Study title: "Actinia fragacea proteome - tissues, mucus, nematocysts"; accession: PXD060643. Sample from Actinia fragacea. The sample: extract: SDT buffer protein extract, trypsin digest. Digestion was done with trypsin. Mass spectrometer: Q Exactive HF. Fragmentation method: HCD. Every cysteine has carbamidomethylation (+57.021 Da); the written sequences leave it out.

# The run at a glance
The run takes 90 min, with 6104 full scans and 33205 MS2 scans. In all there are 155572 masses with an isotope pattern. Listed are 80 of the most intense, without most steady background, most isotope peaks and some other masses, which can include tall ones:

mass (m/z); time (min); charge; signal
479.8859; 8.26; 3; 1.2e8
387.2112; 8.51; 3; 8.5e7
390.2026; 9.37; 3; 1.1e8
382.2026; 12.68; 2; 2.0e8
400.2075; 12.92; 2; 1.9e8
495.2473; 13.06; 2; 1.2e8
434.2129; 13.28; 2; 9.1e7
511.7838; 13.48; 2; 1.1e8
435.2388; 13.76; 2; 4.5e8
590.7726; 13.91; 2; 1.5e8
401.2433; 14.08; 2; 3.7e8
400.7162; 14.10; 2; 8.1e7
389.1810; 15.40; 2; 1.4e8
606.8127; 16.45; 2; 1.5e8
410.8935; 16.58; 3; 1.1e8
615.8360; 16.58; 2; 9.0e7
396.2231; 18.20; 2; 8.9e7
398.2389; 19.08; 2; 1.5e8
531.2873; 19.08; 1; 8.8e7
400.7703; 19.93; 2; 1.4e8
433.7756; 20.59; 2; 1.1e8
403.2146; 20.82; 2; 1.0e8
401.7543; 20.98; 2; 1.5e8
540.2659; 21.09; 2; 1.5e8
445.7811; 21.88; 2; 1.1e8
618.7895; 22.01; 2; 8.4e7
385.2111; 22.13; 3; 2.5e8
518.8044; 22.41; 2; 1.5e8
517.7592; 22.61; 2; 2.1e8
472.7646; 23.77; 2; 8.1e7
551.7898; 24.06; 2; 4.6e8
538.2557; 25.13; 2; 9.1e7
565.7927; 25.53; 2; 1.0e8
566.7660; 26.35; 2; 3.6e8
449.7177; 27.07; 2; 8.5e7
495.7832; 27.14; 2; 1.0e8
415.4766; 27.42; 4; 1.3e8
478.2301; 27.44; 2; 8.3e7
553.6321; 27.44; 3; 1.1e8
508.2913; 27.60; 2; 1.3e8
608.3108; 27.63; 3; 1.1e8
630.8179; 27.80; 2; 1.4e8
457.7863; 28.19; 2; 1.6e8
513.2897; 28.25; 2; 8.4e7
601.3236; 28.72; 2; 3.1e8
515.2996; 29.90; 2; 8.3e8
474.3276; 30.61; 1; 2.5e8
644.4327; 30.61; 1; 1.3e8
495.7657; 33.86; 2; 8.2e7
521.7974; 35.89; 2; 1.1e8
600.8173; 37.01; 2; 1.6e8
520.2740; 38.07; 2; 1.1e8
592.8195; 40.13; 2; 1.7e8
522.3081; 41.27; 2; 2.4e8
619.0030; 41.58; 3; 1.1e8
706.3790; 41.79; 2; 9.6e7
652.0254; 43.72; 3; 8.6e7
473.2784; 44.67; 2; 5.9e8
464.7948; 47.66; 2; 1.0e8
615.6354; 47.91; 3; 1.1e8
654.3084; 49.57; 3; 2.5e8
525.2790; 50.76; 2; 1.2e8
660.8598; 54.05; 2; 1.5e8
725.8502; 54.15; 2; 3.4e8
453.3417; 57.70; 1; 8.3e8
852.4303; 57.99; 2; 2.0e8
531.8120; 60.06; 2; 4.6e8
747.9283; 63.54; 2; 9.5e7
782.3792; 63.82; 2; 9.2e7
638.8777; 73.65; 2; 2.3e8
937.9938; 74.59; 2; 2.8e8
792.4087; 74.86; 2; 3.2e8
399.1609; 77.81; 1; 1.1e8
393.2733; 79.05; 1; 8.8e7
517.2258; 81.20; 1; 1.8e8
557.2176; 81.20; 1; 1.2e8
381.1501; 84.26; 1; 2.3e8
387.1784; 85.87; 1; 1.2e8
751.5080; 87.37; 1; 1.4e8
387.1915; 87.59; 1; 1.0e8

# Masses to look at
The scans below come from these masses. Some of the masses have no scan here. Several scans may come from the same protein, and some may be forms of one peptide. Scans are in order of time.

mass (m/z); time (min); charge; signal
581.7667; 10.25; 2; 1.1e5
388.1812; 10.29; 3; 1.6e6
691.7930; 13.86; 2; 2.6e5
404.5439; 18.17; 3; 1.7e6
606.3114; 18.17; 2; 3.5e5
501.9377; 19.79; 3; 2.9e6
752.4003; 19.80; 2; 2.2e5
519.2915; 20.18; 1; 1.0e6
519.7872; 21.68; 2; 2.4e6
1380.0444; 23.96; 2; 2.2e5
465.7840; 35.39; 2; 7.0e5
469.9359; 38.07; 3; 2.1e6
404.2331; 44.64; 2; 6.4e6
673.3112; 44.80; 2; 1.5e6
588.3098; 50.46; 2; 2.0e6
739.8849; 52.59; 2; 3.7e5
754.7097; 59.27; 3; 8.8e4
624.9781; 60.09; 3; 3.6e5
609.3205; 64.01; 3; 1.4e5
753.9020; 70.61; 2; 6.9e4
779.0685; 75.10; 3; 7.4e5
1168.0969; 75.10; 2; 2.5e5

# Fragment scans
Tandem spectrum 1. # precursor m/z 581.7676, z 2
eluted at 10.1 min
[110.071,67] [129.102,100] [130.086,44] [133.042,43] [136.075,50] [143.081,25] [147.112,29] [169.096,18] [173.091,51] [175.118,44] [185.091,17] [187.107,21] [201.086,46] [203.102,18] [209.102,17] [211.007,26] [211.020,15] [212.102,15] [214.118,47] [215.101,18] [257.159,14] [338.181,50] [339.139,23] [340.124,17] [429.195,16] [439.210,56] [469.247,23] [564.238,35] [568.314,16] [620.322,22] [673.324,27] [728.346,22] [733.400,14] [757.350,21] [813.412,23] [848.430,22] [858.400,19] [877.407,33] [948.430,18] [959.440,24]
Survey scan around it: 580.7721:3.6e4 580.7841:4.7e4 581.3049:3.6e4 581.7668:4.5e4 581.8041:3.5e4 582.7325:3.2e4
Peptide candidates:
1. VDGYCVAHNK	almost certain, 99%
From: Uncharacterized protein LOC116296511 (LOC116296511, A0A6P8HYL2, Actinia tenebrosa)
Fragment ions:
147.112	y1
469.247	y4
568.314	y5
728.346	y6
948.430	y8
215.101	b2
129.102	y1-H2O
130.086	y1-NH3
187.107	a2
110.071	imm. H
133.042	imm. C(cam)
136.075	imm. Y

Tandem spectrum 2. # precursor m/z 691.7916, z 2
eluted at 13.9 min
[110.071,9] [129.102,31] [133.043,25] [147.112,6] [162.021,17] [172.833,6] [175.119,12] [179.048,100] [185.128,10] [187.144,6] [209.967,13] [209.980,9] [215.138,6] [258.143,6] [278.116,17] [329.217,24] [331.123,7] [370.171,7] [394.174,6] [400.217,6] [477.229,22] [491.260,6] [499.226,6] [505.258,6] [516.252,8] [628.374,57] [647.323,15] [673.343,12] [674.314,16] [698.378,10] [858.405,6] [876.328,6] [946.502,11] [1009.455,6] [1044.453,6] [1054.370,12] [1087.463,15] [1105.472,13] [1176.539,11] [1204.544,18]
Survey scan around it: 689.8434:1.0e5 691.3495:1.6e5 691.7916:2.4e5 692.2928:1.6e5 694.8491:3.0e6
Peptide candidates:
1. KVTPSGQCCSVC	highly likely, 85%
2. something unlisted	less likely, 15%
From: Uncharacterized protein LOC116296511 (LOC116296511, A0A6P8HYL2, Actinia tenebrosa)
Fragment ions:
179.048	y1
278.116	y2
1054.370	y9
329.217	b3
698.378	b7
858.405	b8
1105.472	b10
1204.544	b11
1087.463	b10-H2O
1176.539	a11
370.171	internal PSGQ
133.043	imm. C(cam)

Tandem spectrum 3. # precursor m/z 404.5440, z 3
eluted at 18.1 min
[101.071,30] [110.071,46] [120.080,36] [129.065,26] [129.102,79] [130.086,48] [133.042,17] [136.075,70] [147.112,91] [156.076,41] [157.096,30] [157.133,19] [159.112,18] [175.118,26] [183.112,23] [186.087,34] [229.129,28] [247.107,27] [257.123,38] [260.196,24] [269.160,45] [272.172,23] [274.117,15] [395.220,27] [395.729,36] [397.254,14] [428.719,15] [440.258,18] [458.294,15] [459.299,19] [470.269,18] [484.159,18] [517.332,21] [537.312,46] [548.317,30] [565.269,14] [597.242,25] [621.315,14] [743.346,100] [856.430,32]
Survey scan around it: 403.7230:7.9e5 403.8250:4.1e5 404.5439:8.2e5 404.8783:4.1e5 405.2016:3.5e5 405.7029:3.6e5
Peptide candidates:
1. VGAGAIGCEHLK	almost certain, 99%
From: E1 ubiquitin-activating enzyme (LOC116294644, A0A6P8HP33, Actinia tenebrosa)
Fragment ions:
147.112	y1
260.196	y2
397.254	y3
743.346	y6
856.430	y7
428.719	y7++
157.096	b2
130.086	y1-NH3
129.102	a2
186.087	internal GAG
257.123	internal GAGA
484.159	internal GCEH
110.071	imm. H
133.042	imm. C(cam)

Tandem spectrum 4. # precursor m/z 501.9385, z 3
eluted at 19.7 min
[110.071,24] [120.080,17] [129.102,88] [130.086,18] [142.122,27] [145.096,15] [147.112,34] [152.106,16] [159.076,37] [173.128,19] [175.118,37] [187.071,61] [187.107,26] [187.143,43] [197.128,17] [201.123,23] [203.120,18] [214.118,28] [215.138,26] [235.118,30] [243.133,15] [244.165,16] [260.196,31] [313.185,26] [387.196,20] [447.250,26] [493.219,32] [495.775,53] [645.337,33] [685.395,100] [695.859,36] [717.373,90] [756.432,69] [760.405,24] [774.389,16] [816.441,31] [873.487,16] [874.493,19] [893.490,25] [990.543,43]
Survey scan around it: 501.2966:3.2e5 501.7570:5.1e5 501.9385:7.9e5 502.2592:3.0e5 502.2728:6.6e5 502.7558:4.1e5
Peptide candidates:
1. LTANNPHAPSNIVR	almost certain, 99%
From: Dynein intermediate chain 2, ciliary-like (LOC116287389, A0A6P8HB73, Actinia tenebrosa)
Fragment ions:
175.118	y1
685.395	y6
756.432	y7
893.490	y8
447.250	y8++
990.543	y9
495.775	y9++
645.337	y12++
695.859	y13++
215.138	b2
197.128	b2-H2O
187.143	a2
235.118	internal PH
110.071	imm. H

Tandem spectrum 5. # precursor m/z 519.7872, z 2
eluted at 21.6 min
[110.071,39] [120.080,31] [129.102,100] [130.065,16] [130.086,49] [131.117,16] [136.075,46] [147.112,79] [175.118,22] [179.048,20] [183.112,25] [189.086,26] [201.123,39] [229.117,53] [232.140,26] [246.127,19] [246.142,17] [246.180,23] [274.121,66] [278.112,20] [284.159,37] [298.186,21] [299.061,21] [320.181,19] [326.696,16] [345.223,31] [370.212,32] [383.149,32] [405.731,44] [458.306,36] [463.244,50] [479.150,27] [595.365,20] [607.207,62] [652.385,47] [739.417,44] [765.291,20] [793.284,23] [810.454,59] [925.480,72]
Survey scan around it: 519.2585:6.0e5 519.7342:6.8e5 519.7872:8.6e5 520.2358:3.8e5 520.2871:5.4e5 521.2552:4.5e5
Peptide candidates:
1. IDASGHLLGR	almost certain, 99%
From: Large ribosomal subunit protein uL13 (LOC116306645, A0A6P8IZI8, Actinia tenebrosa)
Fragment ions:
175.118	y1
232.140	y2
345.223	y3
458.306	y4
595.365	y5
298.186	y5++
652.385	y6
326.696	y6++
739.417	y7
370.212	y7++
810.454	y8
405.731	y8++
925.480	y9
463.244	y9++
229.117	b2
201.123	a2
110.071	imm. H

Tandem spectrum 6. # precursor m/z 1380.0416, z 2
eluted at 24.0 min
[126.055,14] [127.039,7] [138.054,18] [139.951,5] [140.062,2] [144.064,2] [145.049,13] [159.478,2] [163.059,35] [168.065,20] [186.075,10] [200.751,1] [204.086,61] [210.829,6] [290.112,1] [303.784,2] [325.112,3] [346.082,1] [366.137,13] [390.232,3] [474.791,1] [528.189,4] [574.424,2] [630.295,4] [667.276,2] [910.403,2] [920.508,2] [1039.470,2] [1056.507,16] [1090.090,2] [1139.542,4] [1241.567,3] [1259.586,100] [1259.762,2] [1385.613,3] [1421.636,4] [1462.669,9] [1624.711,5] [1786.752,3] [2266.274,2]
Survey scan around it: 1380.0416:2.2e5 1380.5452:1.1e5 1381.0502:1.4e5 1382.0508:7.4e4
Peptide candidates: no confident match

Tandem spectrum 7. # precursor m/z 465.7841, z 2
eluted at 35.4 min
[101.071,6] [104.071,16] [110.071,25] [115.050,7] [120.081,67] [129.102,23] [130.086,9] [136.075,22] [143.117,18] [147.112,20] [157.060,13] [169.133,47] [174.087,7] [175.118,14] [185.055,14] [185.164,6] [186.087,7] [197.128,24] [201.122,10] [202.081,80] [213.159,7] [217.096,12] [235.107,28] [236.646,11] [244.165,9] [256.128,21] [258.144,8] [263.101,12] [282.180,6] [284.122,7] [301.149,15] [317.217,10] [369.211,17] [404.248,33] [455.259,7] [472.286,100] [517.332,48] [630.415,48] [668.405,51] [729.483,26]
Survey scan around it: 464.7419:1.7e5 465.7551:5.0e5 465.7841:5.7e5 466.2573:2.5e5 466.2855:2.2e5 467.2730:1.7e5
Peptide candidates:
1. SNVLISGLK	almost certain, 99%
From: E1 ubiquitin-activating enzyme (LOC116294644, A0A6P8HP33, Actinia tenebrosa)
Fragment ions:
147.112	y1
317.217	y3
404.248	y4
517.332	y5
630.415	y6
729.483	y7
202.081	b2
301.149	b3
129.102	y1-H2O
130.086	y1-NH3
185.055	b2-NH3
284.122	b3-NH3
174.087	a2
258.144	internal ISG

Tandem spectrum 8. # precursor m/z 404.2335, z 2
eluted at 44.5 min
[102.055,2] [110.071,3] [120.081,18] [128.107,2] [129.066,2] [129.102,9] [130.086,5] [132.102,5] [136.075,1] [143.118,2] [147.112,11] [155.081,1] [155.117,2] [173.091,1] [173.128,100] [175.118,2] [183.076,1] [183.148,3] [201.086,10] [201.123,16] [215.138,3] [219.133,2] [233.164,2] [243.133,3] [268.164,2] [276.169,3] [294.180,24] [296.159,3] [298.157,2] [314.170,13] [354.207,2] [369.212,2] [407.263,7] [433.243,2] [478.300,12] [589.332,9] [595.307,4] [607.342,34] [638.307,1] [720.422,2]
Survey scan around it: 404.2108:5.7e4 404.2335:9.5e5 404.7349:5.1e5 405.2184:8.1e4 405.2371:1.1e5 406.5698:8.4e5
Peptide candidates:
1. LSEAIFK	highly likely, 85%
2. something unlisted	less likely, 15%
From: Transportin-3 (LOC116301047, A0A6P8IGQ5, Actinia tenebrosa)
Fragment ions:
147.112	y1
294.180	y2
407.263	y3
478.300	y4
607.342	y5
201.123	b2
129.102	y1-H2O
130.086	y1-NH3
276.169	y2-H2O
589.332	y5-H2O
173.128	a2
173.091	internal EA-CO
183.076	internal EA-H2O
201.086	internal EA
296.159	internal EAI-H2O
314.170	internal EAI
102.055	imm. E
120.081	imm. F

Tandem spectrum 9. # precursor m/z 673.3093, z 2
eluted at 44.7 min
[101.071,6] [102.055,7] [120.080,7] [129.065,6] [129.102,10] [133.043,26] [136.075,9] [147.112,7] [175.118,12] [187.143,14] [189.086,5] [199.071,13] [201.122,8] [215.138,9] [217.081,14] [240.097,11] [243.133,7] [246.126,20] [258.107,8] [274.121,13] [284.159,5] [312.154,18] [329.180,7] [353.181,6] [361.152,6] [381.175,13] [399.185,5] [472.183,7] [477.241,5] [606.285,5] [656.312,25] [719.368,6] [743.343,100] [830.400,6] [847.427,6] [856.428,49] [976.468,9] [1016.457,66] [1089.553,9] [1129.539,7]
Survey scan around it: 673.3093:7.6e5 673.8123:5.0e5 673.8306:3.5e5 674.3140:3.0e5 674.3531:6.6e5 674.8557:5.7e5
Peptide candidates:
1. ESICISGNFYR	almost certain, 99%
From: Large ribosomal subunit protein uL13 (LOC116306645, A0A6P8IZI8, Actinia tenebrosa)
Fragment ions:
175.118	y1
656.312	y5
743.343	y6
856.428	y7
1016.457	y8
1129.539	y9
217.081	b2
199.071	b2-H2O
312.154	b3-H2O
472.183	b4-H2O
102.055	a1
189.086	a2
201.122	internal SI
246.126	internal IC-CO
274.121	internal IC
361.152	internal SIC
120.080	imm. F
133.043	imm. C(cam)
136.075	imm. Y

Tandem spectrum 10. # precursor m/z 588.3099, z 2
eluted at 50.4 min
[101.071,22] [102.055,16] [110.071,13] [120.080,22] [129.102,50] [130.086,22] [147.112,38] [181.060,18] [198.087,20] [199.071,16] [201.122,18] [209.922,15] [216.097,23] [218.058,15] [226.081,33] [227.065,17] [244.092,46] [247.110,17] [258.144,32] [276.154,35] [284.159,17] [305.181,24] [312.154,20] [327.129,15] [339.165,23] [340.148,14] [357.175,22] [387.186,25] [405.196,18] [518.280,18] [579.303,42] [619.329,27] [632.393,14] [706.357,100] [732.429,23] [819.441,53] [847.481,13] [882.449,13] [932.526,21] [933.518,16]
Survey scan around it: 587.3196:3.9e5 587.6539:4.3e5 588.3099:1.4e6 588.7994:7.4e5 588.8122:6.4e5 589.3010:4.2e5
Peptide candidates:
1. QDILSTLEEK	almost certain, 99%
From: Large ribosomal subunit protein uL13 (LOC116306645, A0A6P8IZI8, Actinia tenebrosa)
Fragment ions:
147.112	y1
276.154	y2
405.196	y3
518.280	y4
619.329	y5
706.357	y6
819.441	y7
932.526	y8
244.092	b2
357.175	b3
129.102	y1-H2O
130.086	y1-NH3
258.144	y2-H2O
387.186	y3-H2O
226.081	b2-H2O
227.065	b2-NH3
339.165	b3-H2O
340.148	b3-NH3
882.449	b8-H2O
101.071	a1
216.097	a2
579.303	p-H2O++
201.122	internal LS
102.055	imm. E

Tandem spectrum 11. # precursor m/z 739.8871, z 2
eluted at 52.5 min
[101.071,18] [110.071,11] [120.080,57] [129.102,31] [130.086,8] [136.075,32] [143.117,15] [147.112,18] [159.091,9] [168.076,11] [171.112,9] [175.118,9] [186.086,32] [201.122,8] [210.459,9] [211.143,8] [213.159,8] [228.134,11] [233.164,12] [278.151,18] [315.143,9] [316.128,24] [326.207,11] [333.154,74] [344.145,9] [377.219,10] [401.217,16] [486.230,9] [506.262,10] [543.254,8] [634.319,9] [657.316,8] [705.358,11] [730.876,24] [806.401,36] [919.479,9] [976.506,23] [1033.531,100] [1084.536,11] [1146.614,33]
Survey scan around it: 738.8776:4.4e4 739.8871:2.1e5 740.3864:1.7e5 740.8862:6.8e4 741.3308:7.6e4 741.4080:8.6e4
Peptide candidates:
1. QGFIGGITAQEVMK	almost certain, 99%
From: E1 ubiquitin-activating enzyme (LOC116294644, A0A6P8HP33, Actinia tenebrosa)
Fragment ions:
147.112	y1
278.151	y2
377.219	y3
506.262	y4
634.319	y5
705.358	y6
806.401	y7
919.479	y8
976.506	y9
1033.531	y10
1146.614	y11
186.086	b2
333.154	b3
129.102	y1-H2O
130.086	y1-NH3
168.076	b2-H2O
315.143	b3-H2O
316.128	b3-NH3
486.230	b5-NH3
543.254	b6-NH3
1084.536	b11-H2O
101.071	a1
730.876	p-H2O++
143.117	internal IG-CO
171.112	internal IG
228.134	internal IGG
120.080	imm. F

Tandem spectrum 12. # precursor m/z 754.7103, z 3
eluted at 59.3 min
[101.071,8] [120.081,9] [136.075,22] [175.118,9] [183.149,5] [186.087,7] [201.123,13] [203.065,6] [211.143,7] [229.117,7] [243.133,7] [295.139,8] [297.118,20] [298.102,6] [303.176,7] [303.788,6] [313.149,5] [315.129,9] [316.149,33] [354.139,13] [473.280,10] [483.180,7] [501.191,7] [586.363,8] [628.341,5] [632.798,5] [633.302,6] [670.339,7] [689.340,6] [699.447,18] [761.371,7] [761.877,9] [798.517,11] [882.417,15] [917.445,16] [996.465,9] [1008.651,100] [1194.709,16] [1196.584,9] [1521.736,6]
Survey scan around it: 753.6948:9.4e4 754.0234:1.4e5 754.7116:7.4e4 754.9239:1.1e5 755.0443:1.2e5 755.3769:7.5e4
Peptide candidates:
1. SDLIPTNPDLSLNPDHIGGMR	highly likely, 90%
From: Calcium-binding mitochondrial carrier protein Aralar1-like (LOC116308297, A0A6P8J4E0, Actinia tenebrosa)
Fragment ions:
175.118	y1
670.339	y6
882.417	y8
996.465	y9
1196.584	y11
1521.736	y14
761.371	y14++
917.445	y17++
203.065	b2
316.149	b3
295.139	internal PTN-H2O
313.149	internal PTN
761.877	y14++ 13C

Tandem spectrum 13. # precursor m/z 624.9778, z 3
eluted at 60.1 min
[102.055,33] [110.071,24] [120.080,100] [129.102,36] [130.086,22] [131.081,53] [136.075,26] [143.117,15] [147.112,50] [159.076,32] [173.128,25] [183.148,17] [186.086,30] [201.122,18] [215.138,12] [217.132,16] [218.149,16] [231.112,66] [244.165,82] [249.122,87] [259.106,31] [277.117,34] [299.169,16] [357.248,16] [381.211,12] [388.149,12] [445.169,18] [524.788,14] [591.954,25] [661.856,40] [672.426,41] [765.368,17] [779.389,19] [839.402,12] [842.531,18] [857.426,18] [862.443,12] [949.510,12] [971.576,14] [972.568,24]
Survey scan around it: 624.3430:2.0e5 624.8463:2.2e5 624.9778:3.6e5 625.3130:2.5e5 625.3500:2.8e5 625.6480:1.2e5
Peptide candidates:
1. VPFHEFSHLLQDFEK	about even, 60%
2. something unlisted	about even, 40%
From: Calcium-binding mitochondrial carrier protein Aralar1-like (LOC116308297, A0A6P8J4E0, Actinia tenebrosa), if the peptide is right
Fragment ions:
147.112	y1
779.389	y6
765.368	y12++
591.954	y14+++
129.102	y1-H2O
130.086	y1-NH3
102.055	imm. E
110.071	imm. H
120.080	imm. F

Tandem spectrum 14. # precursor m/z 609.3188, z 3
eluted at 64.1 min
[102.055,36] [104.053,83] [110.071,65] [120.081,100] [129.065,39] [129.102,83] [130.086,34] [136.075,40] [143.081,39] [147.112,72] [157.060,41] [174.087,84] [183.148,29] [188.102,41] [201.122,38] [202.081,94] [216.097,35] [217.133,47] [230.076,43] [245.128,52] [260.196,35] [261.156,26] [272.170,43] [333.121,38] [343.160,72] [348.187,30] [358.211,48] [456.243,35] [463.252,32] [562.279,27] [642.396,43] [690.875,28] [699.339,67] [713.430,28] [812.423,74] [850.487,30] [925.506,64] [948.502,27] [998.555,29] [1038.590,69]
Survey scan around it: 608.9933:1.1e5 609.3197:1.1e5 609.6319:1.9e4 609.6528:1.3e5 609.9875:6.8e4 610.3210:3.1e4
Peptide candidates:
1. NSMLDNILILHDVSNK	almost certain, 99%
From: Calcium-binding mitochondrial carrier protein Aralar1-like (LOC116308297, A0A6P8J4E0, Actinia tenebrosa)
Fragment ions:
147.112	y1
261.156	y2
348.187	y3
562.279	y5
699.339	y6
812.423	y7
925.506	y8
463.252	y8++
1038.590	y9
690.875	y12++
202.081	b2
333.121	b3
129.102	y1-H2O
130.086	y1-NH3
174.087	a2
230.076	internal DN
343.160	internal LDN
456.243	internal LDNI
104.053	imm. M
110.071	imm. H

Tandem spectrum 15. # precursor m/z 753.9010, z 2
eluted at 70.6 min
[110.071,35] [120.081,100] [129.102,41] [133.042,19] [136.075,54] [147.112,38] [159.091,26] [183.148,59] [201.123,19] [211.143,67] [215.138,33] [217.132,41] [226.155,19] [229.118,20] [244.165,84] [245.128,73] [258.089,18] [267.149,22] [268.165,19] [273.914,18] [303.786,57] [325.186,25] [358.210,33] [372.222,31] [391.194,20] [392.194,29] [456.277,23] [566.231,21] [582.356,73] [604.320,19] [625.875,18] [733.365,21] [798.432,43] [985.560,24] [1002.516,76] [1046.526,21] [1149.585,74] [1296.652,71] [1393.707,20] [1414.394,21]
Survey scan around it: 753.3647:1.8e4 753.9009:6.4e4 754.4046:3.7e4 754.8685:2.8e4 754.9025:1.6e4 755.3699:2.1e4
Peptide candidates:
1. LPFFGFSEPIGAPK	almost certain, 99%
From: E1 ubiquitin-activating enzyme (LOC116294644, A0A6P8HP33, Actinia tenebrosa)
Fragment ions:
147.112	y1
244.165	y2
372.222	y4
582.356	y6
798.432	y8
1002.516	y10
1149.585	y11
1296.652	y12
1393.707	y13
211.143	b2
358.210	b3
129.102	y1-H2O
226.155	y2-H2O
183.148	a2
217.132	internal PF-CO
245.128	internal PF
268.165	internal PIG
392.194	internal PFF
120.081	imm. F

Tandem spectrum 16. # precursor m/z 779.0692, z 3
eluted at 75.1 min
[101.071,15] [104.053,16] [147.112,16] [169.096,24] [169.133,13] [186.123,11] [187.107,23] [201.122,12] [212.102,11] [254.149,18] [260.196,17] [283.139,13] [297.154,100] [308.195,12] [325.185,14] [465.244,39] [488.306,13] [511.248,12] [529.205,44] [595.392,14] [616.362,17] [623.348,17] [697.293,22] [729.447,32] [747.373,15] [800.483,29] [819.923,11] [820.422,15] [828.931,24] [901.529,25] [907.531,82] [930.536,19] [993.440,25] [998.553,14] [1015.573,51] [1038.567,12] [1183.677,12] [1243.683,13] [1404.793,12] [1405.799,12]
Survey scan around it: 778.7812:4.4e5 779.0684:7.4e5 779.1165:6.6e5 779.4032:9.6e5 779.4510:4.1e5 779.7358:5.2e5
Peptide candidates:
1. DVPAQPAPGGAMDINTALQEVLK	almost certain, 99%
From: 40S ribosomal protein S12 (LOC116295914, A0A6P8HWH4, Actinia tenebrosa)
Fragment ions:
147.112	y1
260.196	y2
488.306	y4
616.362	y5
729.447	y6
800.483	y7
901.529	y8
1015.573	y9
1243.683	y11
828.931	y16++
511.248	b5
998.553	y9-NH3
819.923	y16-H2O++
820.422	y16-NH3++
187.107	a2
212.102	internal PGG
283.139	internal APGG
297.154	internal PAQ
465.244	internal PAQPA
529.205	internal PGGAMD
101.071	imm. Q
104.053	imm. M

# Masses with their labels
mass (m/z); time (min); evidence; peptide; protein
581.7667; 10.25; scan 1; VDGYCVAHNK; Uncharacterized protein LOC116296511 (A0A6P8HYL2)
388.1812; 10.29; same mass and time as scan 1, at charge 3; VDGYCVAHNK; Uncharacterized protein LOC116296511 (A0A6P8HYL2)
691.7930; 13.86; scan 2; KVTPSGQCCSVC; Uncharacterized protein LOC116296511 (A0A6P8HYL2)
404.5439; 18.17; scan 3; VGAGAIGCEHLK; E1 ubiquitin-activating enzyme (A0A6P8HP33)
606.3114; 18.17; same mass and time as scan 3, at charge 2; VGAGAIGCEHLK; E1 ubiquitin-activating enzyme (A0A6P8HP33)
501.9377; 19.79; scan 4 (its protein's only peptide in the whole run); LTANNPHAPSNIVR; Dynein intermediate chain 2, ciliary-like (A0A6P8HB73) (rests on one peptide)
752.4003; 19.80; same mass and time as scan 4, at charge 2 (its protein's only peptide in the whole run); LTANNPHAPSNIVR; Dynein intermediate chain 2, ciliary-like (A0A6P8HB73) (rests on one peptide)
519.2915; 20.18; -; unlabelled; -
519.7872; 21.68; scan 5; IDASGHLLGR; Large ribosomal subunit protein uL13 (A0A6P8IZI8)
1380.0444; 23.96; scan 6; unlabelled; -
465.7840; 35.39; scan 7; SNVLISGLK; E1 ubiquitin-activating enzyme (A0A6P8HP33)
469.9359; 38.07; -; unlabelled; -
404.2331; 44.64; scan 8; LSEAIFK; Transportin-3 (A0A6P8IGQ5)
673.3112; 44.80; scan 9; ESICISGNFYR; Large ribosomal subunit protein uL13 (A0A6P8IZI8)
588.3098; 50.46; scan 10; QDILSTLEEK; Large ribosomal subunit protein uL13 (A0A6P8IZI8)
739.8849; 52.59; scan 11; QGFIGGITAQEVMK; E1 ubiquitin-activating enzyme (A0A6P8HP33)
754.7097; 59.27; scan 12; SDLIPTNPDLSLNPDHIGGMR; Calcium-binding mitochondrial carrier protein Aralar1-like (A0A6P8J4E0)
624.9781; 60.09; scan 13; VPFHEFSHLLQDFEK (uncertain); Calcium-binding mitochondrial carrier protein Aralar1-like (A0A6P8J4E0), if the peptide is right
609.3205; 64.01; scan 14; NSMLDNILILHDVSNK; Calcium-binding mitochondrial carrier protein Aralar1-like (A0A6P8J4E0)
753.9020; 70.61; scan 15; LPFFGFSEPIGAPK; E1 ubiquitin-activating enzyme (A0A6P8HP33)
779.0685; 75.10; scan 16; DVPAQPAPGGAMDINTALQEVLK; 40S ribosomal protein S12 (A0A6P8HWH4)
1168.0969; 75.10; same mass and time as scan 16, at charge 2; DVPAQPAPGGAMDINTALQEVLK; 40S ribosomal protein S12 (A0A6P8HWH4)

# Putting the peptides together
- Scans 1 and 2: 2 peptides of Uncharacterized protein LOC116296511 (LOC116296511, A0A6P8HYL2, Actinia tenebrosa). These scans cover residues 136-145 and 187-198 of its 284 residues.
- Scans 3, 7, 11 and 15: 4 peptides of E1 ubiquitin-activating enzyme (LOC116294644, A0A6P8HP33, Actinia tenebrosa). These scans cover residues 79-87, 402-415, 477-488 and 934-947 of its 1063 residues.
- Scans 5, 9 and 10: 3 peptides of Large ribosomal subunit protein uL13 (LOC116306645, A0A6P8IZI8, Actinia tenebrosa). These scans cover residues 9-18, 39-49 and 150-159 of its 201 residues.
- Scans 12 and 14: 2 peptides of Calcium-binding mitochondrial carrier protein Aralar1-like (LOC116308297, A0A6P8J4E0, Actinia tenebrosa). These scans cover residues 248-263 and 582-602 of its 637 residues. Scan 13 may belong here too.